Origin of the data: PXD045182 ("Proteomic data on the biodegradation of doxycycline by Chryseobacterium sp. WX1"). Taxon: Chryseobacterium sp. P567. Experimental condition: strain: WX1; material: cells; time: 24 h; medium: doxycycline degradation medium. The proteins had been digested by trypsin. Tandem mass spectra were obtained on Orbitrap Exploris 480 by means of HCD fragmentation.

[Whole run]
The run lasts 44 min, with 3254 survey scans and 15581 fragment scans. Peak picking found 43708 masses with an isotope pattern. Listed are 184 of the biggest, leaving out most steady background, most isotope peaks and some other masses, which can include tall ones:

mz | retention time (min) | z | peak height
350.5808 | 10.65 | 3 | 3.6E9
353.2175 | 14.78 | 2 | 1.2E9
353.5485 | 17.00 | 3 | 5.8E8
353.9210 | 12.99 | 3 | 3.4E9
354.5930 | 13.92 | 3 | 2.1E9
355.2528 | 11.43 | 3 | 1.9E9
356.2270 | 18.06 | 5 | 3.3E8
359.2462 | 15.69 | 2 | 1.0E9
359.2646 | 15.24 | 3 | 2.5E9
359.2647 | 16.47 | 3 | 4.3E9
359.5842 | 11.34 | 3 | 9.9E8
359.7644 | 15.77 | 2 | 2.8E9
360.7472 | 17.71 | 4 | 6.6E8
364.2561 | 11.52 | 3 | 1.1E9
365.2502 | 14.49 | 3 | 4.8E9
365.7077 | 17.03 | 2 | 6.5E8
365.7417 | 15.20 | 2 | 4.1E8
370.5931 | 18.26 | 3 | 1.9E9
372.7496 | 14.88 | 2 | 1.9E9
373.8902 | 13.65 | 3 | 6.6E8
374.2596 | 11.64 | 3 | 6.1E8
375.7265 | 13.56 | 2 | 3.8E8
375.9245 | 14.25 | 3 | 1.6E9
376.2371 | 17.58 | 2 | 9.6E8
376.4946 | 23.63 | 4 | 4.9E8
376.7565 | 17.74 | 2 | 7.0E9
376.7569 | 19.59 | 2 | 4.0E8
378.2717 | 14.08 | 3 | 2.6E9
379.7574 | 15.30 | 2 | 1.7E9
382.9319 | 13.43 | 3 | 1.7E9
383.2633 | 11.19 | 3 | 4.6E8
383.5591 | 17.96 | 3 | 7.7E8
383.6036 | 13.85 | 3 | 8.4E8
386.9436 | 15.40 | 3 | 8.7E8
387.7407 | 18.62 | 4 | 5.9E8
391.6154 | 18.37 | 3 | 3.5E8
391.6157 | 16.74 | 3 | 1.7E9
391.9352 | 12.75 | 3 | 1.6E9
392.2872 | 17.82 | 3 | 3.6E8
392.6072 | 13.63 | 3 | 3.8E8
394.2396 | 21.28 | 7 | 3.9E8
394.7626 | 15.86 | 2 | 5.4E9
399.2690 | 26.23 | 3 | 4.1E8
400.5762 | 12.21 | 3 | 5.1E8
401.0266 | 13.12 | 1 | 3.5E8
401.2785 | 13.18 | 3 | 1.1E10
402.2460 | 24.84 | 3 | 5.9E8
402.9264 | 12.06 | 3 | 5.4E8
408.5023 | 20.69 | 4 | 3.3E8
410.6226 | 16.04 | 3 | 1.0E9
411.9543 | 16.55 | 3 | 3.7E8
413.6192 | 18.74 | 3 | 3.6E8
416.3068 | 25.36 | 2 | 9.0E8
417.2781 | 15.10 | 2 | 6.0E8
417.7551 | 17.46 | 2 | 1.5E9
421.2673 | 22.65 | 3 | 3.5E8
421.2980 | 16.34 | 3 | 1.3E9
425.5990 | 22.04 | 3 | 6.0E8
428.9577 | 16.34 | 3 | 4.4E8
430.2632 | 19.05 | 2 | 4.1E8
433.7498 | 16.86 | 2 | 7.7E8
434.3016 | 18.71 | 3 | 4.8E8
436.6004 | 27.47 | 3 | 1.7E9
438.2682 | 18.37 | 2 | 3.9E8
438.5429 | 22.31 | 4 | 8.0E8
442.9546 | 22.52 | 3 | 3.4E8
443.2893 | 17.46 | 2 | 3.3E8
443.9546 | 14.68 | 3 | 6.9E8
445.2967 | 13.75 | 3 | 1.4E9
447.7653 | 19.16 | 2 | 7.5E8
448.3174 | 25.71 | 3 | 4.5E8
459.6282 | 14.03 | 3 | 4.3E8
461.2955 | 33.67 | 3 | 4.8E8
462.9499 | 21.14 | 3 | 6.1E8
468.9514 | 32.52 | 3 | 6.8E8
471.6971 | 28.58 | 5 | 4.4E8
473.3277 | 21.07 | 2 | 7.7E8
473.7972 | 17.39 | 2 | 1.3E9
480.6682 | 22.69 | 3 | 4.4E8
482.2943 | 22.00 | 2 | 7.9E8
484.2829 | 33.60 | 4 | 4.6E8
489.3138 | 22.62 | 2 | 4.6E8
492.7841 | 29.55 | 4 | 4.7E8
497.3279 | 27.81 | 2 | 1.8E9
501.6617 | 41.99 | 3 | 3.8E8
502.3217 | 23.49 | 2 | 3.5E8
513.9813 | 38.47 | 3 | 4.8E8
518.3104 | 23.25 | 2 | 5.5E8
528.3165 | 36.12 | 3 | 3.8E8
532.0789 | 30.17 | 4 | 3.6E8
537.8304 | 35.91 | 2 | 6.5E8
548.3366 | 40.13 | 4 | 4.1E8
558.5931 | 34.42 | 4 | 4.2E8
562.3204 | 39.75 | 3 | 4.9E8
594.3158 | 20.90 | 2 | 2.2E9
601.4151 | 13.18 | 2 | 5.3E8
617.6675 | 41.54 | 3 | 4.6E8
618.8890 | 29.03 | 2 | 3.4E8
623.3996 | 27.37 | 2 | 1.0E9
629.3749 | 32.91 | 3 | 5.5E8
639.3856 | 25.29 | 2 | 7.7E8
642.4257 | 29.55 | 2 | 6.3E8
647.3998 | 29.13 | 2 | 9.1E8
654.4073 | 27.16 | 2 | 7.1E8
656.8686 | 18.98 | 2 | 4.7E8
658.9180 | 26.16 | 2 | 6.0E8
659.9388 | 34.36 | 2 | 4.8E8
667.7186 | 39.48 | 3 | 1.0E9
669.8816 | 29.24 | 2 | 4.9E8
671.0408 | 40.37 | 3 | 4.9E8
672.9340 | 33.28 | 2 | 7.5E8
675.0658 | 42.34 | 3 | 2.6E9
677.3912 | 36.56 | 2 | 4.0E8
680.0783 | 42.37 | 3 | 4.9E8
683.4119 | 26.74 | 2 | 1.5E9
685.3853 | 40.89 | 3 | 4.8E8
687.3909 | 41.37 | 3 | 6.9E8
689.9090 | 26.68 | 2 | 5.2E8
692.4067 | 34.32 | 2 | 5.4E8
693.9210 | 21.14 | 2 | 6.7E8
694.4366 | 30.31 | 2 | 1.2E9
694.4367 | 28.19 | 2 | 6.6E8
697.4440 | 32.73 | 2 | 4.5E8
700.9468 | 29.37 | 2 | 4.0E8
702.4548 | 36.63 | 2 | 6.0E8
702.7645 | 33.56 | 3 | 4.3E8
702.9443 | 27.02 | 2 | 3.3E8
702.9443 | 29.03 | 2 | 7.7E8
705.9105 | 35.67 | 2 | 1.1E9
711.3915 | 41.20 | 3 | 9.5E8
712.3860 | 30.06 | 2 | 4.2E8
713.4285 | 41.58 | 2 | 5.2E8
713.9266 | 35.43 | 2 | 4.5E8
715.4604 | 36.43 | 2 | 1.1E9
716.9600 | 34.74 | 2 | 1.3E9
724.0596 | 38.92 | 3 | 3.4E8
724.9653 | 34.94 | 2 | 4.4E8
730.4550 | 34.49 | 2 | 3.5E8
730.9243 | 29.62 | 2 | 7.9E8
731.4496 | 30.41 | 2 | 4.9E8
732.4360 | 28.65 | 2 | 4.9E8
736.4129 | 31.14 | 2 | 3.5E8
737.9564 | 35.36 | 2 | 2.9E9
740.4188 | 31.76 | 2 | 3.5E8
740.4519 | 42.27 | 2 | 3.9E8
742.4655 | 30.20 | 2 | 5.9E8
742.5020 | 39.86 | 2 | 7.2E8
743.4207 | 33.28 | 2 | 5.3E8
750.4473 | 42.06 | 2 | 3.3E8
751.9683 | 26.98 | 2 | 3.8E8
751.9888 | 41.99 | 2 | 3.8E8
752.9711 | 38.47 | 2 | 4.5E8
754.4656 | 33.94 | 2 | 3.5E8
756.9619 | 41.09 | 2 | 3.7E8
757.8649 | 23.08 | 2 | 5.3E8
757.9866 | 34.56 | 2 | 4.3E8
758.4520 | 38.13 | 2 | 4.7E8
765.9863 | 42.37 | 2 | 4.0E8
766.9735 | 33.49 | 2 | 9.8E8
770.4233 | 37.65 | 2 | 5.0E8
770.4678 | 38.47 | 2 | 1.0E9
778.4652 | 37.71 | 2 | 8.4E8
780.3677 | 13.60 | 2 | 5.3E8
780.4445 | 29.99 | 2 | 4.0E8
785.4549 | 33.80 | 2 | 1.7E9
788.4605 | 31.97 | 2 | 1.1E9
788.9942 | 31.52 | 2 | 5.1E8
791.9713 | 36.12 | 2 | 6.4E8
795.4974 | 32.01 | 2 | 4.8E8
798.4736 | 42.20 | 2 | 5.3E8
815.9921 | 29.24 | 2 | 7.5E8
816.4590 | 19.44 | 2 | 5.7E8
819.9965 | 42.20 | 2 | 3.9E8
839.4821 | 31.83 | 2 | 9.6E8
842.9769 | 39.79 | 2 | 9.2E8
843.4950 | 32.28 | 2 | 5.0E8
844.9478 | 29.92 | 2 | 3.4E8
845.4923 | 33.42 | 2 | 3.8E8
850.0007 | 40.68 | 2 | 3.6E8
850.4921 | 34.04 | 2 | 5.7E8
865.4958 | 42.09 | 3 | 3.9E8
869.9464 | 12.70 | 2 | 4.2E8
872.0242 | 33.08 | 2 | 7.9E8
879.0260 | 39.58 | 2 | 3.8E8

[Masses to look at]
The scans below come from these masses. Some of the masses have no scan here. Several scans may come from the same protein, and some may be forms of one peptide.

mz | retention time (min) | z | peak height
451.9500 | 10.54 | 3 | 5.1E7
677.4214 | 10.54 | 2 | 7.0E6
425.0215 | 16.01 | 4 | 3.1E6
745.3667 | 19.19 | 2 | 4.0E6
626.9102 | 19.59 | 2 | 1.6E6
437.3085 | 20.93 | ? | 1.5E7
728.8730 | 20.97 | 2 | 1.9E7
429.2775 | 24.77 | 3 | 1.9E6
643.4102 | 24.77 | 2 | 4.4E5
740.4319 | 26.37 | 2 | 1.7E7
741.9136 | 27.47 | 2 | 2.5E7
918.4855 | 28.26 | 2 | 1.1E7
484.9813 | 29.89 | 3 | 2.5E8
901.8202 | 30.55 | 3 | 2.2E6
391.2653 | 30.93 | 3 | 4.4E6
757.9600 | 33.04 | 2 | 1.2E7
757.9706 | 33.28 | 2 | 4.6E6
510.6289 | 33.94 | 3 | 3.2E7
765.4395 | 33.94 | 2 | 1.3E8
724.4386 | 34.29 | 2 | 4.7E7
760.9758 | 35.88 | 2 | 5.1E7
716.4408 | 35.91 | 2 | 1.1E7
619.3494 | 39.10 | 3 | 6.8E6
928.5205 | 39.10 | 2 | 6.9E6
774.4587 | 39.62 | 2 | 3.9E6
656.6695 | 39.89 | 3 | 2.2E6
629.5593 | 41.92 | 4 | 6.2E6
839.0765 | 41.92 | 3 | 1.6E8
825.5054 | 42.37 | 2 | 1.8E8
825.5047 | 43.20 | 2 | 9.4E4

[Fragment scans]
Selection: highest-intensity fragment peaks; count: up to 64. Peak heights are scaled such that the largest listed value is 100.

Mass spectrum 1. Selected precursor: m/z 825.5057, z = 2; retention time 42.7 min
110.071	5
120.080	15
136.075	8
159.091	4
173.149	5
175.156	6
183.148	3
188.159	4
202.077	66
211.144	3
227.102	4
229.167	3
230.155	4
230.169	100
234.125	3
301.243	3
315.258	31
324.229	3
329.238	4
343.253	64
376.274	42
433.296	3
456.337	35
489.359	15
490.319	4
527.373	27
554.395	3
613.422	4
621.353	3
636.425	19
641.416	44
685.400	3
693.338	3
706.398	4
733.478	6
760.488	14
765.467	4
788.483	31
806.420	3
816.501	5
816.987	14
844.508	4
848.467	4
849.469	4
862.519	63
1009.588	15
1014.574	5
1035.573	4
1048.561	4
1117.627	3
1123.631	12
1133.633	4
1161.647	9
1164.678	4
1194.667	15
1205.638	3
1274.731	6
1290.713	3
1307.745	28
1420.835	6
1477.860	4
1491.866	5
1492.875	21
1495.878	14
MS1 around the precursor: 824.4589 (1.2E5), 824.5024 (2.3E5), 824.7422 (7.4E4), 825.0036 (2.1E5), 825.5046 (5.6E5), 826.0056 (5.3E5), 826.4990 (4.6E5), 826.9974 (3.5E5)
Candidate: [+229.1629]-ILANFPEFLK[+229.1629] [secure]
Source protein: Isocitrate dehydrogenase [NADP] (EU348_09720, A0A411DM65, Chryseobacterium indologenes)
Marked peaks: 376.274 -> y1, 489.359 -> y2, 636.425 -> y3, 765.467 -> y4, 862.519 -> y5, 1009.588 -> y6, 1123.631 -> y7, 1194.667 -> y8, 1307.745 -> y9, 343.253 -> b1, 456.337 -> b2, 527.373 -> b3, 641.416 -> b4, 788.483 -> b5, 1014.574 -> b7, 1161.647 -> b8, 1274.731 -> b9, 844.508 -> y5-H2O, 1290.713 -> y9-NH3, 315.258 -> a1, 613.422 -> a4, 760.488 -> a5, 816.501 -> p-H2O++, 816.987 -> p-NH3++, 227.102 -> int. PE, 120.080 -> immonium F, 230.169 -> intact tag

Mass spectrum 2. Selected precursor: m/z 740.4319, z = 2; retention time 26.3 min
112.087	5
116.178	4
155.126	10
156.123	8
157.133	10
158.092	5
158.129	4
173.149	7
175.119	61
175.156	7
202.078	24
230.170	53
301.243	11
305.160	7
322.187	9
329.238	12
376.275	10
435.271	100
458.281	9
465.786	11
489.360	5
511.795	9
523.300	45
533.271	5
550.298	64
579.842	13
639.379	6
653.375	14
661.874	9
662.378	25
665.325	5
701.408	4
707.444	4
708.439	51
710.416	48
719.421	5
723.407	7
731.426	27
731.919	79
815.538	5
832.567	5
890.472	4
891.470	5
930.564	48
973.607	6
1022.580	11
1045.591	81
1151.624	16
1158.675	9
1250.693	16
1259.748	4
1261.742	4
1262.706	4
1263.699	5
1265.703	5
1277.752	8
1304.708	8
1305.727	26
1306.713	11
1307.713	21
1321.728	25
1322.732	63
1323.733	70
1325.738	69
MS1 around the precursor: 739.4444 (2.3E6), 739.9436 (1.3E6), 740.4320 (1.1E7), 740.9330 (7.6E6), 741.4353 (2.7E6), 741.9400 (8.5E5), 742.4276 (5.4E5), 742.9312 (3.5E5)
Candidate: [+229.1629]-VEK[+229.1629]DDIFR [secure]
Source protein: Isocitrate dehydrogenase [NADP] (EU348_09720, A0A411DM65, Chryseobacterium indologenes)
Marked peaks: 175.119 -> y1, 322.187 -> y2, 435.271 -> y3, 550.298 -> y4, 665.325 -> y5, 1022.580 -> y6, 511.795 -> y6++, 1151.624 -> y7, 329.238 -> b1, 458.281 -> b2, 815.538 -> b3, 930.564 -> b4, 465.786 -> b4++, 1045.591 -> b5, 523.300 -> b5++, 1158.675 -> b6, 579.842 -> b6++, 653.375 -> b7++, 158.092 -> y1-NH3, 305.160 -> y2-NH3, 533.271 -> y4-NH3, 301.243 -> a1, 731.426 -> p-H2O++, 731.919 -> p-NH3++, 112.087 -> immonium R-NH3, 230.170 -> intact tag

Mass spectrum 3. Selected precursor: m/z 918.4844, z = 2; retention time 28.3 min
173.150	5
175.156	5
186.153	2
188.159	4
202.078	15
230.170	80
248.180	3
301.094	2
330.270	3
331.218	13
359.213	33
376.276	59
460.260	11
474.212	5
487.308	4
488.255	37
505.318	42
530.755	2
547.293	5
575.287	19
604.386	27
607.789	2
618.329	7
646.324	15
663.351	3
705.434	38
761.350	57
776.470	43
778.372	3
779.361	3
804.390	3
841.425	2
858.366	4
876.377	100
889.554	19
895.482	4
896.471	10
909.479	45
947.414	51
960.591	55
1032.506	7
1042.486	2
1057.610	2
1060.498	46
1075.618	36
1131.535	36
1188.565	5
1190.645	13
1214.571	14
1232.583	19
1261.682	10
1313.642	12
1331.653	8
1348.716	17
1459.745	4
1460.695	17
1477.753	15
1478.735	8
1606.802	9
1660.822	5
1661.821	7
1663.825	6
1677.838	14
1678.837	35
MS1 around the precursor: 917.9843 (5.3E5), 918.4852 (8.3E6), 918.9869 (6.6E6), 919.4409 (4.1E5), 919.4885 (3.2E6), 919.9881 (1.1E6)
Candidate: [+229.1629]-EESADDALATVEK[+229.1629] [secure]
Source protein: Prephenate dehydrogenase (EU348_16175, A0A411DQI7, Chryseobacterium indologenes)
Marked peaks: 376.276 -> y1, 505.318 -> y2, 604.386 -> y3, 705.434 -> y4, 776.470 -> y5, 889.554 -> y6, 960.591 -> y7, 1075.618 -> y8, 1190.645 -> y9, 1261.682 -> y10, 1348.716 -> y11, 1477.753 -> y12, 359.213 -> b1, 488.255 -> b2, 575.287 -> b3, 646.324 -> b4, 761.350 -> b5, 876.377 -> b6, 947.414 -> b7, 1060.498 -> b8, 1131.535 -> b9, 1232.583 -> b10, 1331.653 -> b11, 1460.695 -> b12, 487.308 -> y2-H2O, 1057.610 -> y8-H2O, 1459.745 -> y12-H2O, 858.366 -> b6-H2O, 1042.486 -> b8-H2O, 1214.571 -> b10-H2O, 1313.642 -> b11-H2O, 331.218 -> a1, 460.260 -> a2, 547.293 -> a3, 618.329 -> a4, 1032.506 -> a8, 909.479 -> p-H2O++, 230.170 -> intact tag

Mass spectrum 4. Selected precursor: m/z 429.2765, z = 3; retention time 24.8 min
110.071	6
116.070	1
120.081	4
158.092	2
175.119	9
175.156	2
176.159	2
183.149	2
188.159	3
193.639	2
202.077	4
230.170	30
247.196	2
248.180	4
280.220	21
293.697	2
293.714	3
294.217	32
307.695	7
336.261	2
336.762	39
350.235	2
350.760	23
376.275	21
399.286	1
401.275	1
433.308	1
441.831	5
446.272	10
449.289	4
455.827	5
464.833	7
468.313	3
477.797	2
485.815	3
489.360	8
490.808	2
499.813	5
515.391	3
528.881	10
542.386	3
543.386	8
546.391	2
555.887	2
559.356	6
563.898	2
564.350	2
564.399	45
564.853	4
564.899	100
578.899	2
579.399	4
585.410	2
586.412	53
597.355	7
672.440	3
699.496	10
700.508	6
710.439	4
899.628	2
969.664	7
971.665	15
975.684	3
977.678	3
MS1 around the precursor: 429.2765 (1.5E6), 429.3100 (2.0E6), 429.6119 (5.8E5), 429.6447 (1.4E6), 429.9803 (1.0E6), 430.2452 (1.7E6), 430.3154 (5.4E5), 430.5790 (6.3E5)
Candidate: [+229.1629]-RVEIIGTLR [probable]
Source protein: SDR family NAD(P)-dependent oxidoreductase (EU348_06880, A0A411DKQ0, Chryseobacterium indologenes)
Marked peaks: 175.119 -> y1, 446.272 -> y4, 559.356 -> y5, 672.440 -> y6, 193.639 -> b1++, 307.695 -> b3++, 449.289 -> b6++, 499.813 -> b7++, 158.092 -> y1-NH3, 468.313 -> b2-NH3, 597.355 -> b3-NH3, 710.439 -> b4-NH3, 490.808 -> b7-H2O++, 230.170 -> intact tag

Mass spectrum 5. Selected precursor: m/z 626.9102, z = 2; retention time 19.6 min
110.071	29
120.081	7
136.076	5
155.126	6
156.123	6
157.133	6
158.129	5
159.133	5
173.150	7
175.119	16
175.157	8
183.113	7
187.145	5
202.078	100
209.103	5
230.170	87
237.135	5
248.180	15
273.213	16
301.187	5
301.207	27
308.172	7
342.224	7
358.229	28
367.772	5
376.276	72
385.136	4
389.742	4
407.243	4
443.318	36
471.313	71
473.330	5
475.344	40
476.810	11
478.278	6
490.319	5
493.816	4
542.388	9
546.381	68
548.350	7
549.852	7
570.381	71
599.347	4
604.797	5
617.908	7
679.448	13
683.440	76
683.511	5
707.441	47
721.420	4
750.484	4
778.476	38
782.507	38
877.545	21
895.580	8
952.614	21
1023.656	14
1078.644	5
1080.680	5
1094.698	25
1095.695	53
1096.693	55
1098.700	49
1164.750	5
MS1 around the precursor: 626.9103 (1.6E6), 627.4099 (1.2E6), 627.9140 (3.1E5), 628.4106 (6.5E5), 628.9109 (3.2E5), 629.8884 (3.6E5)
Candidate: [+229.1629]-AGIVHAVK[+229.1629] [secure]
Source protein: Prephenate dehydrogenase (EU348_16175, A0A411DQI7, Chryseobacterium indologenes)
Marked peaks: 376.276 -> y1, 475.344 -> y2, 546.381 -> y3, 683.440 -> y4, 342.224 -> y4++, 782.507 -> y5, 952.614 -> y7, 476.810 -> y7++, 301.207 -> b1, 358.229 -> b2, 471.313 -> b3, 570.381 -> b4, 707.441 -> b5, 778.476 -> b6, 389.742 -> b6++, 877.545 -> b7, 273.213 -> a1, 443.318 -> a3, 542.388 -> a4, 679.448 -> a5, 750.484 -> a6, 617.908 -> p-H2O++, 209.103 -> int. HA, 237.135 -> int. VH, 308.172 -> int. VHA, 407.243 -> int. GIVH, 110.071 -> immonium H, 230.170 -> intact tag

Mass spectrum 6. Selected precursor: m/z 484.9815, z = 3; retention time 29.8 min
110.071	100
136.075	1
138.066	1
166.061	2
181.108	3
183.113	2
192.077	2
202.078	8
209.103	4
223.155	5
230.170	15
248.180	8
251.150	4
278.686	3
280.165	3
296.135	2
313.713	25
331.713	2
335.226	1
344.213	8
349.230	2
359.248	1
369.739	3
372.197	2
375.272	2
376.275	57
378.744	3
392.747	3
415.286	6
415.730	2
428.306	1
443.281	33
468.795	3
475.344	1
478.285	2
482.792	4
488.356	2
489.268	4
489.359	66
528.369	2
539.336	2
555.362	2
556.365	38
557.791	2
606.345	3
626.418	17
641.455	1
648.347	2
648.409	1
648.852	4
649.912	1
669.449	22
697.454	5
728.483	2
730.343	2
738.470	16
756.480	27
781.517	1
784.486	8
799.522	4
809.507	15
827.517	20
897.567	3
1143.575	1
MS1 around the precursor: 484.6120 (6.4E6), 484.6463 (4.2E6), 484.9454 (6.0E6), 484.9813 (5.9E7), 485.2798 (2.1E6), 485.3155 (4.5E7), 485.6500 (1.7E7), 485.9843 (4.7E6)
Candidate: [+229.1629]-NVLLSAHLK[+229.1629] [secure]
Source protein: Isocitrate dehydrogenase [NADP] (EU348_09720, A0A411DM65, Chryseobacterium indologenes)
Marked peaks: 376.275 -> y1, 489.359 -> y2, 626.418 -> y3, 313.713 -> y3++, 697.454 -> y4, 349.230 -> y4++, 784.486 -> y5, 392.747 -> y5++, 897.567 -> y6, 555.362 -> y8++, 344.213 -> b1, 443.281 -> b2, 556.365 -> b3, 669.449 -> b4, 756.480 -> b5, 827.517 -> b6, 482.792 -> b7++, 539.336 -> b8++, 359.248 -> y1-NH3, 738.470 -> b5-H2O, 809.507 -> b6-H2O, 415.286 -> a2, 528.369 -> a3, 641.455 -> a4, 728.483 -> a5, 799.522 -> a6, 181.108 -> int. AH-CO, 209.103 -> int. AH, 223.155 -> int. HL-CO, 251.150 -> int. HL, 296.135 -> int. SAH, 110.071 -> immonium H, 230.170 -> intact tag

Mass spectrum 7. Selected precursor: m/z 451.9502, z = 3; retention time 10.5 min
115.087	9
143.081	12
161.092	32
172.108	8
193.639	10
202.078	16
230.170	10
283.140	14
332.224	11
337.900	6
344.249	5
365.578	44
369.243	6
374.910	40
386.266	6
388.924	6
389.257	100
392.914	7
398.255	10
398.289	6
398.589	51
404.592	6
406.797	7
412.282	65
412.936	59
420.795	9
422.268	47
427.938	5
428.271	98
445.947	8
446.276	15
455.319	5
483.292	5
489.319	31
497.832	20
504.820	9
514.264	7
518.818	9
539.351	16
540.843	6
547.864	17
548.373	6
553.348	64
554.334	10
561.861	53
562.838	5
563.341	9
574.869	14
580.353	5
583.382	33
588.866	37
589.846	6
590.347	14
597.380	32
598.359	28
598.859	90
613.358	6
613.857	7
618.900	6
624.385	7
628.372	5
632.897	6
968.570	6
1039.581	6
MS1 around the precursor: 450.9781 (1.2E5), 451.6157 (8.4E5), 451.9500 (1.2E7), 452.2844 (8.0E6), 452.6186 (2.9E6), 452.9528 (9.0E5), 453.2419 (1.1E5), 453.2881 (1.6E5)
Candidate: [+229.1629]-RPK[+229.1629]PGQAAA [secure]
Source protein: Small ribosomal subunit protein uS12 (rpsL, A0A0N1KSB0, Chryseobacterium indologenes)
Marked peaks: 161.092 -> y2, 514.264 -> y6, 968.570 -> y8, 193.639 -> b1++, 420.795 -> b3++, 497.832 -> b5++, 561.861 -> b6++, 597.380 -> b7++, 632.897 -> b8++, 143.081 -> y2-H2O, 412.282 -> b3-NH3++, 489.319 -> b5-NH3++, 553.348 -> b6-NH3++, 588.866 -> b7-NH3++, 624.385 -> b8-NH3++, 445.947 -> p-H2O+++, 446.276 -> p-NH3+++, 283.140 -> int. PGQ, 230.170 -> intact tag

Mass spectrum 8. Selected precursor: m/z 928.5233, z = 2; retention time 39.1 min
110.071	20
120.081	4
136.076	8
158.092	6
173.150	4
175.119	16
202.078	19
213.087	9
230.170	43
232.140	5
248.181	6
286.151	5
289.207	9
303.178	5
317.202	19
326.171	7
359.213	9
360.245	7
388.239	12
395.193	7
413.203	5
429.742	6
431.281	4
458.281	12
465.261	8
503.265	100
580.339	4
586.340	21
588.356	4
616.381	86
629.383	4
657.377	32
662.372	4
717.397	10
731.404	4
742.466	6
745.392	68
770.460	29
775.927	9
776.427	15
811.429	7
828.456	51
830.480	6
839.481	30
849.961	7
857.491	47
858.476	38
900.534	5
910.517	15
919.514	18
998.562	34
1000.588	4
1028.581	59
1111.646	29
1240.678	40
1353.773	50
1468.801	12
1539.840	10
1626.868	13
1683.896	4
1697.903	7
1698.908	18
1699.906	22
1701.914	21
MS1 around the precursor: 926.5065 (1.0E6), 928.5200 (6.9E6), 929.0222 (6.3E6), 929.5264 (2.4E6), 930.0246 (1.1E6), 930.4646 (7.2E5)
Candidate: [+229.1629]-SADIEIAVPDISLAGR [secure]
Source protein: Isocitrate dehydrogenase [NADP] (EU348_09720, A0A411DM65, Chryseobacterium indologenes)
Marked peaks: 175.119 -> y1, 232.140 -> y2, 303.178 -> y3, 616.381 -> y6, 731.404 -> y7, 828.456 -> y8, 998.562 -> y10, 1111.646 -> y11, 1468.801 -> y14, 1539.840 -> y15, 317.202 -> b1, 388.239 -> b2, 503.265 -> b3, 745.392 -> b5, 858.476 -> b6, 1028.581 -> b8, 158.092 -> y1-NH3, 286.151 -> y3-NH3, 811.429 -> y8-NH3, 289.207 -> a1, 360.245 -> a2, 717.397 -> a5, 830.480 -> a6, 1000.588 -> a8, 919.514 -> p-H2O++, 213.087 -> int. PD, 326.171 -> int. PDI, 413.203 -> int. PDIS, 230.170 -> intact tag

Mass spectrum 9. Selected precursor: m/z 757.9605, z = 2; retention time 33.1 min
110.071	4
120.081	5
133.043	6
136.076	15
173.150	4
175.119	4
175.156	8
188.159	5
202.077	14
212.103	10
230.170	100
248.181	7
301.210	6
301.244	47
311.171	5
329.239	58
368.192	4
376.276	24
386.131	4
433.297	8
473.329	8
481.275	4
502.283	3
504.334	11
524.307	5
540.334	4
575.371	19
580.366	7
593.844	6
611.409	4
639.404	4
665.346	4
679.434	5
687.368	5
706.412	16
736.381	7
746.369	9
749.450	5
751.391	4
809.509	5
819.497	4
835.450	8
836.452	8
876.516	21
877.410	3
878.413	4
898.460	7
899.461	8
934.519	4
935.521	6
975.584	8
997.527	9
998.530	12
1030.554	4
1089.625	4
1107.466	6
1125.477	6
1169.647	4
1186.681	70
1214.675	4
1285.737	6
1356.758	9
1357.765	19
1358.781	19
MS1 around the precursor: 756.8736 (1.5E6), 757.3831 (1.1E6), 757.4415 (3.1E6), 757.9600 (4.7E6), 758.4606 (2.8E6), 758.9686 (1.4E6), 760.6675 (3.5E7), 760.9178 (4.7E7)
Candidate: [+229.1629]-VPNVGLMAQK[+229.1629] [secure]
Source protein: Isocitrate dehydrogenase [NADP] (EU348_09720, A0A411DM65, Chryseobacterium indologenes)
Marked peaks: 376.276 -> y1, 504.334 -> y2, 575.371 -> y3, 706.412 -> y4, 819.497 -> y5, 876.516 -> y6, 975.584 -> y7, 1089.625 -> y8, 1186.681 -> y9, 593.844 -> y9++, 329.239 -> b1, 540.334 -> b3, 639.404 -> b4, 809.509 -> b6, 1169.647 -> y9-NH3, 301.244 -> a1, 611.409 -> a4, 749.450 -> p-NH3++, 212.103 -> int. PN, 311.171 -> int. PNV, 368.192 -> int. PNVG, 481.275 -> int. PNVGL, 230.170 -> intact tag

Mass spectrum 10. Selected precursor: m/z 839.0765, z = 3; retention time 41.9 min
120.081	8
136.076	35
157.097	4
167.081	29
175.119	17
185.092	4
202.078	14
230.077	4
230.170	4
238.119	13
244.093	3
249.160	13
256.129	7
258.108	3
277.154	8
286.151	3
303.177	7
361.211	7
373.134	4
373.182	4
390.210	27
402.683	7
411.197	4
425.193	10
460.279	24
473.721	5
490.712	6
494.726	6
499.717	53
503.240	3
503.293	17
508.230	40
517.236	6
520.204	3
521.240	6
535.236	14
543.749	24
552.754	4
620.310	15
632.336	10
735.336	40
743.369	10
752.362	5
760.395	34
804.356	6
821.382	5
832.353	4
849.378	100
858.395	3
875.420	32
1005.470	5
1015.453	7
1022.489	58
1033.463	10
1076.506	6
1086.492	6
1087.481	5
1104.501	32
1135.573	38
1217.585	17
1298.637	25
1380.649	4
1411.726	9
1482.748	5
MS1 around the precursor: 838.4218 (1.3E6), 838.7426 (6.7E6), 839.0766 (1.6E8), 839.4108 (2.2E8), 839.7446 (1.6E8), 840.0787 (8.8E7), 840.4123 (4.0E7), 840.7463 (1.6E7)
Candidate: [+229.1629]-MVC[+57.0215]DNPSALYLFDQELSQR [secure]
Source protein: Ferritin (EG352_17660, A0AAD1DX14, Chryseobacterium indologenes)
Marked peaks: 175.119 -> y1, 303.177 -> y2, 390.210 -> y3, 503.293 -> y4, 632.336 -> y5, 760.395 -> y6, 875.420 -> y7, 1022.489 -> y8, 1135.573 -> y9, 1298.637 -> y10, 1411.726 -> y11, 1482.748 -> y12, 361.211 -> b1, 460.279 -> b2, 620.310 -> b3, 735.336 -> b4, 849.378 -> b5, 1033.463 -> b7, 1104.501 -> b8, 1217.585 -> b9, 1380.649 -> b10, 286.151 -> y2-NH3, 373.182 -> y3-NH3, 743.369 -> y6-NH3, 858.395 -> y7-NH3, 1005.470 -> y8-NH3, 503.240 -> y8-NH3++, 832.353 -> b5-NH3, 1015.453 -> b7-H2O, 1086.492 -> b8-H2O, 1087.481 -> b8-NH3, 821.382 -> a5, 1076.506 -> a8, 157.097 -> int. PS-CO, 167.081 -> int. PS-H2O, 185.092 -> int. PS, 230.077 -> int. DN, 238.119 -> int. PSA-H2O, 244.093 -> int. DQ, 249.160 -> int. LY-CO, 256.129 -> int. PSA, 258.108 -> int. QE, 277.154 -> int. LY, 373.134 -> int. DQE, 520.204 -> int. FDQE, 120.081 -> immonium F, 136.076 -> immonium Y, 230.170 -> intact tag

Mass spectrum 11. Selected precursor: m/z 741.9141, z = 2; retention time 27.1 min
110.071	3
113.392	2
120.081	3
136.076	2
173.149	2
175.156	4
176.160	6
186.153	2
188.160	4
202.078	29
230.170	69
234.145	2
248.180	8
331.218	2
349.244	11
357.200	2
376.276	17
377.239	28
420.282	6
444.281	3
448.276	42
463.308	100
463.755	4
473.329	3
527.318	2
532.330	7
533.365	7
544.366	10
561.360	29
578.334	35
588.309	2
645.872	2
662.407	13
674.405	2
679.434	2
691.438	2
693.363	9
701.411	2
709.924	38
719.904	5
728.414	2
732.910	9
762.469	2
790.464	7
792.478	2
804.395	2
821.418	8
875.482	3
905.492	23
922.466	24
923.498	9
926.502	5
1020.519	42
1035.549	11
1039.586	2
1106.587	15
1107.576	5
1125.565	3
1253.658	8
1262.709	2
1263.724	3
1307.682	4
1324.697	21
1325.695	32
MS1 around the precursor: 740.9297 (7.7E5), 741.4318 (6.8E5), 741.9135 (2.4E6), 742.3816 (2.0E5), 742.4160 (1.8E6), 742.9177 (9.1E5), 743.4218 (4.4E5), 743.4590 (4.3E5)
Candidate: [+229.1629]-FAITQDN[+0.9840]SK[+229.1629] [secure]
Source protein: a variant or close relative of SDR family NAD(P)-dependent oxidoreductase (EU348_06880, A0A411DKQ0, Chryseobacterium indologenes)
Marked peaks: 376.276 -> y1, 463.308 -> y2, 578.334 -> y3, 693.363 -> y4, 821.418 -> y5, 922.466 -> y6, 1035.549 -> y7, 1106.587 -> y8, 377.239 -> b1, 448.276 -> b2, 561.360 -> b3, 662.407 -> b4, 790.464 -> b5, 905.492 -> b6, 1020.519 -> b7, 804.395 -> y5-NH3, 349.244 -> a1, 420.282 -> a2, 533.365 -> a3, 762.469 -> a5, 732.910 -> p-H2O++, 120.081 -> immonium F, 230.170 -> intact tag

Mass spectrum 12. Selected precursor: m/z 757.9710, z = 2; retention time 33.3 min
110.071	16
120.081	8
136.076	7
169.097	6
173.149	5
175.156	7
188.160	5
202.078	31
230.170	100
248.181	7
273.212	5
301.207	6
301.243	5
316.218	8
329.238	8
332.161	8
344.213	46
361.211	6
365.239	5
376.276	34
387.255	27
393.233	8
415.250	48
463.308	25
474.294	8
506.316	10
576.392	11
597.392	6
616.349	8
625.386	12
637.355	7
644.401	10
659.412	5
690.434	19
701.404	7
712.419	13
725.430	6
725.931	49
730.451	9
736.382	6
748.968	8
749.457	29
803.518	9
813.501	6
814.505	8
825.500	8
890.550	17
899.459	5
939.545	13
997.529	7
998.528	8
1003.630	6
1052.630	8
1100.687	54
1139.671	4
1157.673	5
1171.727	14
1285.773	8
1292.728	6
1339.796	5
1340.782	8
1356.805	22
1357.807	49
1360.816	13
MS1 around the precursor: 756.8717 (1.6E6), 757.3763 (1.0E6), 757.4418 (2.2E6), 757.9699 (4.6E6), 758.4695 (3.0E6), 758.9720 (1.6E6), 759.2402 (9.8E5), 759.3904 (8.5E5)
Candidate: [+229.1629]-NAPLSLNLSK[+229.1629] [secure]
Source protein: Uncharacterized protein (EG352_11545, A0AAD0YVT7, Chryseobacterium indologenes)
Marked peaks: 376.276 -> y1, 463.308 -> y2, 576.392 -> y3, 690.434 -> y4, 803.518 -> y5, 890.550 -> y6, 1003.630 -> y7, 1100.687 -> y8, 1171.727 -> y9, 344.213 -> b1, 415.250 -> b2, 625.386 -> b4, 712.419 -> b5, 825.500 -> b6, 939.545 -> b7, 1052.630 -> b8, 1139.671 -> b9, 316.218 -> a1, 387.255 -> a2, 597.392 -> a4, 748.968 -> p-H2O++, 749.457 -> p-NH3++, 169.097 -> int. AP, 230.170 -> intact tag

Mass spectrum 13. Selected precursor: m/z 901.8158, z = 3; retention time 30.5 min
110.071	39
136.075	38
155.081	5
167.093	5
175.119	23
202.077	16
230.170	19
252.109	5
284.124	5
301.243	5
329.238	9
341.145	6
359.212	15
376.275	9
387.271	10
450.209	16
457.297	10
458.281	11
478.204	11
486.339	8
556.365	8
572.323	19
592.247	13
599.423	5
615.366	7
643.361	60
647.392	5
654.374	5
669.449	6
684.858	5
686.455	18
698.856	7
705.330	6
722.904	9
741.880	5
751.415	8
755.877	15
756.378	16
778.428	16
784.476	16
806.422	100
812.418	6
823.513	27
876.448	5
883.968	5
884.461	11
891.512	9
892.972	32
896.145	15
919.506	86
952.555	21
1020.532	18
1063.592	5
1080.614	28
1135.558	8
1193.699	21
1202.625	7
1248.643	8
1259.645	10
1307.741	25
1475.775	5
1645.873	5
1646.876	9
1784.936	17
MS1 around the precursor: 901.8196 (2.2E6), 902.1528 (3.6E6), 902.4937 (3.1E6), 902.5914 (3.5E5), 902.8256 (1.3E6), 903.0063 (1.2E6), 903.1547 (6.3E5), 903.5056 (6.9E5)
Candidate: [+229.1629]-EVNAYIPGEGHNLQEHSIVLVR [secure]
Source protein: Small ribosomal subunit protein uS12 (rpsL, A0A0N1KSB0, Chryseobacterium indologenes)
Marked peaks: 175.119 -> y1, 387.271 -> y3, 486.339 -> y4, 599.423 -> y5, 686.455 -> y6, 823.513 -> y7, 952.555 -> y8, 1080.614 -> y9, 1193.699 -> y10, 1307.741 -> y11, 654.374 -> y11++, 722.904 -> y12++, 751.415 -> y13++, 1784.936 -> y16, 892.972 -> y16++, 359.212 -> b1, 458.281 -> b2, 572.323 -> b3, 643.361 -> b4, 806.422 -> b5, 919.506 -> b6, 1202.625 -> b9, 1259.645 -> b10, 698.856 -> b11++, 755.877 -> b12++, 812.418 -> b13++, 876.448 -> b14++, 1063.592 -> y9-NH3, 883.968 -> y16-H2O++, 884.461 -> y16-NH3++, 615.366 -> a4, 778.428 -> a5, 891.512 -> a6, 896.145 -> p-NH3+++, 155.081 -> int. PG, 252.109 -> int. HN, 284.124 -> int. PGE, 341.145 -> int. PGEG, 478.204 -> int. PGEGH, 592.247 -> int. PGEGHN, 110.071 -> immonium H, 136.075 -> immonium Y, 230.170 -> intact tag, 756.378 -> b12++ M+1

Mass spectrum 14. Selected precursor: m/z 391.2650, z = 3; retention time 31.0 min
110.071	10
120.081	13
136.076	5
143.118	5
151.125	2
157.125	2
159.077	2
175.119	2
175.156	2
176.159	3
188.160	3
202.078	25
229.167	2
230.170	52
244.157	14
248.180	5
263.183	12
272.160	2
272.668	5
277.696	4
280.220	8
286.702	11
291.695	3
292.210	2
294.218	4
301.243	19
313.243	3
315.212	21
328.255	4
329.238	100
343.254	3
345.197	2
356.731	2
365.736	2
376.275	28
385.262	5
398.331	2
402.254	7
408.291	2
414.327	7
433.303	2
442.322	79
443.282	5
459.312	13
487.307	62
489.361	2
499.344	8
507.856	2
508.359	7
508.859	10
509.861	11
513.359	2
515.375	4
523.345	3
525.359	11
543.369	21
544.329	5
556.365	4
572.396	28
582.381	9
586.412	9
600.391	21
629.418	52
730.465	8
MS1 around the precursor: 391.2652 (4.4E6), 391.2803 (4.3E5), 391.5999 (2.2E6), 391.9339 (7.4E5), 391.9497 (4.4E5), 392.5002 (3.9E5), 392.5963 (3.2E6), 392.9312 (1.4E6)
Candidate: [+229.1629]-VLTGLT[-18.0106]K[+229.1629] [probable]
Source protein: SDR family NAD(P)-dependent oxidoreductase (EU348_06880, A0A411DKQ0, Chryseobacterium indologenes)
Marked peaks: 376.275 -> y1, 459.312 -> y2, 572.396 -> y3, 286.702 -> y3++, 629.418 -> y4, 315.212 -> y4++, 730.465 -> y5, 365.736 -> y5++, 329.238 -> b1, 442.322 -> b2, 543.369 -> b3, 600.391 -> b4, 277.696 -> y3-H2O++, 356.731 -> y5-H2O++, 525.359 -> b3-H2O, 582.381 -> b4-H2O, 301.243 -> a1, 414.327 -> a2, 515.375 -> a3, 385.262 -> p-H2O+++, 159.077 -> int. TG, 272.160 -> int. LTG, 230.170 -> intact tag

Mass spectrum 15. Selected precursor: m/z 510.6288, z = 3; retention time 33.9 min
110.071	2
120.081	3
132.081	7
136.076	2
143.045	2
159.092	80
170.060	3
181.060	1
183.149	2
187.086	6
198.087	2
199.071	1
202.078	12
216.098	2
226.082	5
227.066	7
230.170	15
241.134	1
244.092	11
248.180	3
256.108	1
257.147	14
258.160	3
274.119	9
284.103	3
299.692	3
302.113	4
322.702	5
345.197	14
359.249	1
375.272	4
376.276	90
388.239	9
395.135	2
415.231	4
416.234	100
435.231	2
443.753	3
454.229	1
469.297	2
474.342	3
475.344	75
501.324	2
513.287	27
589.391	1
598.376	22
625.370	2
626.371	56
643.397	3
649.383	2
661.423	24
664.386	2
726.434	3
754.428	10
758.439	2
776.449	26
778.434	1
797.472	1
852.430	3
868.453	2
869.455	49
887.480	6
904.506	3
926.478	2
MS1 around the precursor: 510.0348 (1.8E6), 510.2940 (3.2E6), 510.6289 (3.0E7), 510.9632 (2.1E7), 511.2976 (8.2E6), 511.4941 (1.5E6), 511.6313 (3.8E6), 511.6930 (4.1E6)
Candidate: [+229.1629]-DAPIQDWVK[+229.1629] [secure]
Source protein: Isocitrate dehydrogenase [NADP] (EU348_09720, A0A411DM65, Chryseobacterium indologenes)
Marked peaks: 376.276 -> y1, 475.344 -> y2, 661.423 -> y3, 776.449 -> y4, 904.506 -> y5, 345.197 -> b1, 416.234 -> b2, 513.287 -> b3, 626.371 -> b4, 754.428 -> b5, 869.455 -> b6, 359.249 -> y1-NH3, 322.702 -> y3-NH3++, 758.439 -> y4-H2O, 887.480 -> y5-NH3, 443.753 -> y5-H2O++, 852.430 -> b6-NH3, 388.239 -> a2, 598.376 -> a4, 726.434 -> a5, 216.098 -> int. QD-CO, 244.092 -> int. QD, 274.119 -> int. DW-CO, 302.113 -> int. DW, 454.229 -> int. PIQD, 159.092 -> immonium W, 230.170 -> intact tag

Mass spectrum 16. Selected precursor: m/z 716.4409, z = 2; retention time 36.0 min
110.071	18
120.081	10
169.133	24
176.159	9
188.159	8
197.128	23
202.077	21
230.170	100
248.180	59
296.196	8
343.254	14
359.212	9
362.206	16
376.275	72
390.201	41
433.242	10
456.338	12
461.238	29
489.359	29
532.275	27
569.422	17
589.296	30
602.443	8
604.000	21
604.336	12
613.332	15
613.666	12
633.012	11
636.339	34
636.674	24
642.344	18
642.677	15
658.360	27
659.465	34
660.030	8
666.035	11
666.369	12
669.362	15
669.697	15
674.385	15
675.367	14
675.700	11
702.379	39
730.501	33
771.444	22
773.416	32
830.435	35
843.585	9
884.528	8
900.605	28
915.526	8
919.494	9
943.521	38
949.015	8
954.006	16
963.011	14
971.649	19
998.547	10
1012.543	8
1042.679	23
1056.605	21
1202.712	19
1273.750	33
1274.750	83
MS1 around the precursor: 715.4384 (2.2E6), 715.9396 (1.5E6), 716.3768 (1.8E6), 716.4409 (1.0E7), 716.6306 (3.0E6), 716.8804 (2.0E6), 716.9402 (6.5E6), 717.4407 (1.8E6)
Candidate: [+229.1629]-C[+57.0215]AAGLAGLIK[+229.1629] [secure]
Source protein: SDR family NAD(P)-dependent oxidoreductase (EU348_06880, A0A411DKQ0, Chryseobacterium indologenes)
Marked peaks: 376.275 -> y1, 489.359 -> y2, 602.443 -> y3, 659.465 -> y4, 730.501 -> y5, 843.585 -> y6, 900.605 -> y7, 971.649 -> y8, 1042.679 -> y9, 390.201 -> b1, 461.238 -> b2, 532.275 -> b3, 589.296 -> b4, 702.379 -> b5, 773.416 -> b6, 830.435 -> b7, 943.521 -> b8, 1056.605 -> b9, 362.206 -> a1, 433.242 -> a2, 674.385 -> a5, 915.526 -> a8, 230.170 -> intact tag

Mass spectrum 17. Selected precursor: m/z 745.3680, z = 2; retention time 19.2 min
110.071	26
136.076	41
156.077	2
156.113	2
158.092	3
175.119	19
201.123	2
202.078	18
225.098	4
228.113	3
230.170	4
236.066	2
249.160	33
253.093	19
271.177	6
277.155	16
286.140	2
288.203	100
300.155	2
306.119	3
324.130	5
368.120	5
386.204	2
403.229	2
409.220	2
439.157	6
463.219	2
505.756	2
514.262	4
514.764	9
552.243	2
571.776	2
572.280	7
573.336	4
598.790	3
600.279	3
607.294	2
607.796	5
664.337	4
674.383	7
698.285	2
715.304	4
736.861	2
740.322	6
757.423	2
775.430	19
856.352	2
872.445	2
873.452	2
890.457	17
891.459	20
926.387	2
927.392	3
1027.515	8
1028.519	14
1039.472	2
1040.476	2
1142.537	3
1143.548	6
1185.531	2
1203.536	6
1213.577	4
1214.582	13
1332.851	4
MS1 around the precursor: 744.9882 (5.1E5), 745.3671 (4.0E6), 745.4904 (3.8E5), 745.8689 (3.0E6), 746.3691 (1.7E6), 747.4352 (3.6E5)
Candidate: YLADHDTTGLDIR [secure]
Source protein: Isocitrate dehydrogenase [NADP] (EU348_09720, A0A411DM65, Chryseobacterium indologenes)
Marked peaks: 175.119 -> y1, 288.203 -> y2, 403.229 -> y3, 573.336 -> y5, 674.383 -> y6, 775.430 -> y7, 890.457 -> y8, 1027.515 -> y9, 514.262 -> y9++, 1142.537 -> y10, 571.776 -> y10++, 1213.577 -> y11, 607.294 -> y11++, 277.155 -> b2, 463.219 -> b4, 600.279 -> b5, 715.304 -> b6, 158.092 -> y1-NH3, 271.177 -> y2-NH3, 386.204 -> y3-NH3, 757.423 -> y7-H2O, 872.445 -> y8-H2O, 249.160 -> a2, 572.280 -> a5, 736.861 -> p-NH3++, 225.098 -> int. DH-CO, 253.093 -> int. DH, 286.140 -> int. GLD, 300.155 -> int. LAD, 324.130 -> int. ADH, 368.120 -> int. DHD, 439.157 -> int. ADHD, 110.071 -> immonium H, 136.076 -> immonium Y

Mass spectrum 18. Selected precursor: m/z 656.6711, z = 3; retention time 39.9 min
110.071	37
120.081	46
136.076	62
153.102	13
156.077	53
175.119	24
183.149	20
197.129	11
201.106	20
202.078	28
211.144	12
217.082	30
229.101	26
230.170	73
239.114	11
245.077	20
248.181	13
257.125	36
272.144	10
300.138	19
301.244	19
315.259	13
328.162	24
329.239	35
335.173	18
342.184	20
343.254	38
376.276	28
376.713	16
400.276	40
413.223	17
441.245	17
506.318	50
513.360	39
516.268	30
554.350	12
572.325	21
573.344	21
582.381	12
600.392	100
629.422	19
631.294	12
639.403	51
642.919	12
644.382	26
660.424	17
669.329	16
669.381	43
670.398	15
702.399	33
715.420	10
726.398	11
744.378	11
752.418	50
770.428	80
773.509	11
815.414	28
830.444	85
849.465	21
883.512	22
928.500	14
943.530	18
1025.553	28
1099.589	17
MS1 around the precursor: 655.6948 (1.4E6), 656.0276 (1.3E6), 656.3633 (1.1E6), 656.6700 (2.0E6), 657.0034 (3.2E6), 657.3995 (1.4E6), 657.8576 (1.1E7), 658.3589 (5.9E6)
Candidate: [+229.1629]-IYYTLTDEAPMLATH [secure]
Source protein: Isocitrate dehydrogenase [NADP] (EU348_09720, A0A411DM65, Chryseobacterium indologenes)
Marked peaks: 156.077 -> y1, 257.125 -> y2, 328.162 -> y3, 441.245 -> y4, 335.173 -> y6++, 343.254 -> b1, 506.318 -> b2, 669.381 -> b3, 770.428 -> b4, 883.512 -> b5, 1099.589 -> b7, 239.114 -> y2-H2O, 752.418 -> b4-H2O, 315.259 -> a1, 300.138 -> int. APM, 342.184 -> int. PML, 413.223 -> int. APML, 110.071 -> immonium H, 136.076 -> immonium Y, 230.170 -> intact tag

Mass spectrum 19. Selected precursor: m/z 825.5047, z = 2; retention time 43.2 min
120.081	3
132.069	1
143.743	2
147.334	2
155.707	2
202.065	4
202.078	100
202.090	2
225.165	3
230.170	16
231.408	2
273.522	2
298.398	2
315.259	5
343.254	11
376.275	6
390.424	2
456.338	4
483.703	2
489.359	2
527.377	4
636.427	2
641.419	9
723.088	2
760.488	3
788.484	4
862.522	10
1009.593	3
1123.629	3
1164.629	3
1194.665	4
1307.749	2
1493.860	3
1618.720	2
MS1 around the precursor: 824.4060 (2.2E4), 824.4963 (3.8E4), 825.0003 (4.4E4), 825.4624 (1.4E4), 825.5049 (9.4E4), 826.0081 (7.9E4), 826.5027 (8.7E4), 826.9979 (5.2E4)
The same precursor as scan 1. The peaks in common include scan 1's y1, y2, y3, y5, y6, y7, y8 and y9.
Candidate: [+229.1629]-ILANFPEFLK[+229.1629] [secure]
Source protein: Isocitrate dehydrogenase [NADP] (EU348_09720, A0A411DM65, Chryseobacterium indologenes)
Marked peaks: 376.275 -> y1, 489.359 -> y2, 636.427 -> y3, 862.522 -> y5, 1009.593 -> y6, 1123.629 -> y7, 1194.665 -> y8, 1307.749 -> y9, 343.254 -> b1, 456.338 -> b2, 527.377 -> b3, 641.419 -> b4, 788.484 -> b5, 315.259 -> a1, 760.488 -> a5, 120.081 -> immonium F, 230.170 -> intact tag

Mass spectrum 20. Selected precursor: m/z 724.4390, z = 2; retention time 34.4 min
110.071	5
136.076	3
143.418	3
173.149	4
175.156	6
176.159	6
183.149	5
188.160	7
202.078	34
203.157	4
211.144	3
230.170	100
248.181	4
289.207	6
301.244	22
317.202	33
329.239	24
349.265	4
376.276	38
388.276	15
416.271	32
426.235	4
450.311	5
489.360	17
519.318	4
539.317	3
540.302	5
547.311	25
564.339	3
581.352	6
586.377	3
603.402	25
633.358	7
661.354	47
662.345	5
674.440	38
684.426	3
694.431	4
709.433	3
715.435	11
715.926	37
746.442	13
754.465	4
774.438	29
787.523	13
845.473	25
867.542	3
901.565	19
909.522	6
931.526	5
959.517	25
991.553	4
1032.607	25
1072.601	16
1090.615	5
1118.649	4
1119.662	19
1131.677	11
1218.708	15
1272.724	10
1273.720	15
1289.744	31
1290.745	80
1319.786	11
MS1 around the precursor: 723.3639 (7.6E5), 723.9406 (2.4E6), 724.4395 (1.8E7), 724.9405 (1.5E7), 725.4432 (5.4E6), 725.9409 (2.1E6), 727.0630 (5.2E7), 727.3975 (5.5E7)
Candidate: [+229.1629]-SVMNLANLK[+229.1629] [favoured]
Marked peaks: 376.276 -> y1, 489.360 -> y2, 603.402 -> y3, 674.440 -> y4, 787.523 -> y5, 901.565 -> y6, 1032.607 -> y7, 1131.677 -> y8, 317.202 -> b1, 416.271 -> b2, 547.311 -> b3, 661.354 -> b4, 774.438 -> b5, 845.473 -> b6, 959.517 -> b7, 1072.601 -> b8, 586.377 -> y3-NH3, 289.207 -> a1, 388.276 -> a2, 519.318 -> a3, 633.358 -> a4, 746.442 -> a5, 931.526 -> a7, 715.435 -> p-H2O++, 715.926 -> p-NH3++, 230.170 -> intact tag

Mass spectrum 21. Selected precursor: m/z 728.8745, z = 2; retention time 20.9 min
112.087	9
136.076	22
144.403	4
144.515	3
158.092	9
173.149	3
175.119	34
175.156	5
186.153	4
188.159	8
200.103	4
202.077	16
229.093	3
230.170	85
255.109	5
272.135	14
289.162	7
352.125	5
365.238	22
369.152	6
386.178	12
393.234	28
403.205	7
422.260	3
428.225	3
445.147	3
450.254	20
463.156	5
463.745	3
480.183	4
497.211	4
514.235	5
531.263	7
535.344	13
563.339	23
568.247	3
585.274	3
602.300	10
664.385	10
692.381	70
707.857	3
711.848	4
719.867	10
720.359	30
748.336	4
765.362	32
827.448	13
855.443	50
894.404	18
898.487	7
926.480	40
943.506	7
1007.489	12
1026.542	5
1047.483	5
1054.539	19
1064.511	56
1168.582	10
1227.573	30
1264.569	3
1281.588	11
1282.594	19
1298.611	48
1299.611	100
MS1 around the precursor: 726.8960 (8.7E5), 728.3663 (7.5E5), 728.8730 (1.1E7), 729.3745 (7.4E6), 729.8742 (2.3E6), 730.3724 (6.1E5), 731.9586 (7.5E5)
Candidate: [+229.1629]-YGLEYAQNNR [secure]
Source protein: Phospho-N-acetylmuramoyl-pentapeptide-transferase (mraY, A0A411DSF5, Chryseobacterium indologenes)
Marked peaks: 175.119 -> y1, 289.162 -> y2, 403.205 -> y3, 531.263 -> y4, 602.300 -> y5, 765.362 -> y6, 894.404 -> y7, 1007.489 -> y8, 1064.511 -> y9, 393.234 -> b1, 450.254 -> b2, 563.339 -> b3, 692.381 -> b4, 855.443 -> b5, 926.480 -> b6, 1054.539 -> b7, 1168.582 -> b8, 158.092 -> y1-NH3, 272.135 -> y2-NH3, 386.178 -> y3-NH3, 514.235 -> y4-NH3, 585.274 -> y5-NH3, 748.336 -> y6-NH3, 1047.483 -> y9-NH3, 365.238 -> a1, 422.260 -> a2, 535.344 -> a3, 664.385 -> a4, 827.448 -> a5, 898.487 -> a6, 1026.542 -> a7, 719.867 -> p-H2O++, 720.359 -> p-NH3++, 200.103 -> int. AQ, 229.093 -> int. NN, 112.087 -> immonium R-NH3, 136.076 -> immonium Y, 230.170 -> intact tag

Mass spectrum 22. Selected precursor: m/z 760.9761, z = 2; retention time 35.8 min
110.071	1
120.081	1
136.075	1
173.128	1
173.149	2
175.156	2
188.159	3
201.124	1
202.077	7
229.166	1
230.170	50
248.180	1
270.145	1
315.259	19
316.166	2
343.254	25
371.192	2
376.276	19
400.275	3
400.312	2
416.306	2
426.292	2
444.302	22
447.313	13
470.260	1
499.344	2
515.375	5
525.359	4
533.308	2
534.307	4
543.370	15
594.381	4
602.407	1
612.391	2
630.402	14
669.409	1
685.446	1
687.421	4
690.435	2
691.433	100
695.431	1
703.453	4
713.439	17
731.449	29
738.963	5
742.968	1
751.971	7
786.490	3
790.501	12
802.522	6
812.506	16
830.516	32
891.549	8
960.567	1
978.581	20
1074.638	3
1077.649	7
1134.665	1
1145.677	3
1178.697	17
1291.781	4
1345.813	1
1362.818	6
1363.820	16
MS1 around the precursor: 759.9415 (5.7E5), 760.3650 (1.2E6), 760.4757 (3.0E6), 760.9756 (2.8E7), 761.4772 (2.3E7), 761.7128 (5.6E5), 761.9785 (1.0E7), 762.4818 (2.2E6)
Candidate: [+229.1629]-ITVSTVPFAK[+229.1629] [secure]
Source protein: Phospho-N-acetylmuramoyl-pentapeptide-transferase (mraY, A0A411DSF5, Chryseobacterium indologenes)
Marked peaks: 376.276 -> y1, 447.313 -> y2, 594.381 -> y3, 691.433 -> y4, 790.501 -> y5, 891.549 -> y6, 978.581 -> y7, 1077.649 -> y8, 1178.697 -> y9, 343.254 -> b1, 444.302 -> b2, 543.370 -> b3, 630.402 -> b4, 731.449 -> b5, 830.516 -> b6, 1074.638 -> b8, 1145.677 -> b9, 960.567 -> y7-H2O, 426.292 -> b2-H2O, 525.359 -> b3-H2O, 612.391 -> b4-H2O, 713.439 -> b5-H2O, 812.506 -> b6-H2O, 315.259 -> a1, 416.306 -> a2, 515.375 -> a3, 602.407 -> a4, 703.453 -> a5, 802.522 -> a6, 751.971 -> p-H2O++, 173.128 -> int. TV-CO, 201.124 -> int. TV, 316.166 -> int. PFA, 120.081 -> immonium F, 230.170 -> intact tag

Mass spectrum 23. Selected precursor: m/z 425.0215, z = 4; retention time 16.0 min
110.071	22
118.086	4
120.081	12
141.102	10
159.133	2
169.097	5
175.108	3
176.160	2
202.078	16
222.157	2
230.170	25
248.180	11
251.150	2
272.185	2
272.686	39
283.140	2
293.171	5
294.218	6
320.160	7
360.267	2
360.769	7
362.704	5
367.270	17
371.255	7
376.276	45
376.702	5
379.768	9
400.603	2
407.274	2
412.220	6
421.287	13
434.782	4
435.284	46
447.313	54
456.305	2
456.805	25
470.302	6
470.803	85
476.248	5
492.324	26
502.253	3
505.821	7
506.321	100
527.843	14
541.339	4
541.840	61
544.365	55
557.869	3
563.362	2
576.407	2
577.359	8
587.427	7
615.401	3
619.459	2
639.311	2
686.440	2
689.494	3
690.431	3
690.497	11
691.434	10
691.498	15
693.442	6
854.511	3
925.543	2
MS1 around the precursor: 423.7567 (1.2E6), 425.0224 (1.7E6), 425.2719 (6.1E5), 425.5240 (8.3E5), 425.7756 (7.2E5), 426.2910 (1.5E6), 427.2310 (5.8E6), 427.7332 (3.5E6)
Candidate: [+229.1629]-K[+229.1629]PGQAAAAPAK[+229.1629] [secure]
Source protein: Small ribosomal subunit protein uS12 (rpsL, A0A0N1KSB0, Chryseobacterium indologenes)
Marked peaks: 376.276 -> y1, 447.313 -> y2, 544.365 -> y3, 272.686 -> y3++, 615.401 -> y4, 686.440 -> y5, 587.427 -> b1, 294.218 -> b1++, 371.255 -> b3++, 435.284 -> b4++, 470.803 -> b5++, 506.321 -> b6++, 541.840 -> b7++, 577.359 -> b8++, 141.102 -> int. AP-CO, 169.097 -> int. AP, 283.140 -> int. PGQ, 230.170 -> intact tag

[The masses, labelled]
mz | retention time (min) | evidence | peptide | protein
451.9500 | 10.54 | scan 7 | [+229.1629]-RPK[+229.1629]PGQAAA | rpsL
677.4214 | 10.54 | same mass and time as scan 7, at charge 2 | [+229.1629]-RPK[+229.1629]PGQAAA | rpsL
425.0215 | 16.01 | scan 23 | [+229.1629]-K[+229.1629]PGQAAAAPAK[+229.1629] | rpsL
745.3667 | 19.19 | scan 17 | YLADHDTTGLDIR | Isocitrate dehydrogenase [NADP] (A0A411DM65)
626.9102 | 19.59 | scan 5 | [+229.1629]-AGIVHAVK[+229.1629] | Prephenate dehydrogenase (A0A411DQI7)
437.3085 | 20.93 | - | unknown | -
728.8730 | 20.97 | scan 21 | [+229.1629]-YGLEYAQNNR | mraY
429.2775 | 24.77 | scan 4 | [+229.1629]-RVEIIGTLR | SDR family NAD(P)-dependent oxidoreductase (A0A411DKQ0)
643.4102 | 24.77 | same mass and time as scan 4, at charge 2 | [+229.1629]-RVEIIGTLR | SDR family NAD(P)-dependent oxidoreductase (A0A411DKQ0)
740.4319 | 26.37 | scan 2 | [+229.1629]-VEK[+229.1629]DDIFR | Isocitrate dehydrogenase [NADP] (A0A411DM65)
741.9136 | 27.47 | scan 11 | [+229.1629]-FAITQDN[+0.9840]SK[+229.1629] | a variant or close relative of SDR family NAD(P)-dependent oxidoreductase (A0A411DKQ0)
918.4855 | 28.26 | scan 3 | [+229.1629]-EESADDALATVEK[+229.1629] | Prephenate dehydrogenase (A0A411DQI7)
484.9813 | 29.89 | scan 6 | [+229.1629]-NVLLSAHLK[+229.1629] | Isocitrate dehydrogenase [NADP] (A0A411DM65)
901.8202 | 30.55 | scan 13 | [+229.1629]-EVNAYIPGEGHNLQEHSIVLVR | rpsL
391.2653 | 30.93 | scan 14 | [+229.1629]-VLTGLT[-18.0106]K[+229.1629] | SDR family NAD(P)-dependent oxidoreductase (A0A411DKQ0)
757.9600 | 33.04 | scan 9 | [+229.1629]-VPNVGLMAQK[+229.1629] | Isocitrate dehydrogenase [NADP] (A0A411DM65)
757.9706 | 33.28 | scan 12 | [+229.1629]-NAPLSLNLSK[+229.1629] | Uncharacterized protein (A0AAD0YVT7)
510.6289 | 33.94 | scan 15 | [+229.1629]-DAPIQDWVK[+229.1629] | Isocitrate dehydrogenase [NADP] (A0A411DM65)
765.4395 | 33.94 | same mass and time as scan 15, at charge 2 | [+229.1629]-DAPIQDWVK[+229.1629] | Isocitrate dehydrogenase [NADP] (A0A411DM65)
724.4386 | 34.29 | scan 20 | [+229.1629]-SVMNLANLK[+229.1629] (uncertain) | -
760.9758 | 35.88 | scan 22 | [+229.1629]-ITVSTVPFAK[+229.1629] | mraY
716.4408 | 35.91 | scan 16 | [+229.1629]-C[+57.0215]AAGLAGLIK[+229.1629] | SDR family NAD(P)-dependent oxidoreductase (A0A411DKQ0)
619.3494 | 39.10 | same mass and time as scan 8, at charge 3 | [+229.1629]-SADIEIAVPDISLAGR | Isocitrate dehydrogenase [NADP] (A0A411DM65)
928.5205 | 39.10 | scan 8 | [+229.1629]-SADIEIAVPDISLAGR | Isocitrate dehydrogenase [NADP] (A0A411DM65)
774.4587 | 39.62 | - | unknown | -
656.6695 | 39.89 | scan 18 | [+229.1629]-IYYTLTDEAPMLATH | Isocitrate dehydrogenase [NADP] (A0A411DM65)
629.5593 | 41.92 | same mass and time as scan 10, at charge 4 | [+229.1629]-MVC[+57.0215]DNPSALYLFDQELSQR | Ferritin (A0AAD1DX14)
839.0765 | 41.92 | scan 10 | [+229.1629]-MVC[+57.0215]DNPSALYLFDQELSQR | Ferritin (A0AAD1DX14)
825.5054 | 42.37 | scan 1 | [+229.1629]-ILANFPEFLK[+229.1629] | Isocitrate dehydrogenase [NADP] (A0A411DM65)
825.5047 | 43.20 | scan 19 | [+229.1629]-ILANFPEFLK[+229.1629] | Isocitrate dehydrogenase [NADP] (A0A411DM65)

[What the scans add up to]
- Scans 1, 2, 6, 8, 9, 15, 17, 18 and 19: 8 peptides of Isocitrate dehydrogenase [NADP] (EU348_09720, A0A411DM65, Chryseobacterium indologenes). These scans cover residues 7-21, 33-58, 248-256, 406-415, 449-456, 462-470 and 504-516 of its 739 residues.
- Scans 3 and 5: 2 peptides of Prephenate dehydrogenase (EU348_16175, A0A411DQI7, Chryseobacterium indologenes). These scans cover residues 97-104 and 145-157 of its 280 residues.
- Scans 4, 11, 14 and 16: 4 peptides of SDR family NAD(P)-dependent oxidoreductase (EU348_06880, A0A411DKQ0, Chryseobacterium indologenes) or of its close relatives.
- Scans 7, 13 and 23: 3 peptides of Small ribosomal subunit protein uS12 (rpsL, A0A0N1KSB0, Chryseobacterium indologenes). These scans cover residues 62-83 and 121-133 of its 137 residues.
- Scans 21 and 22: 2 peptides of Phospho-N-acetylmuramoyl-pentapeptide-transferase (mraY, A0A411DSF5, Chryseobacterium indologenes). These scans cover residues 184-193 and 361-370 of its 413 residues.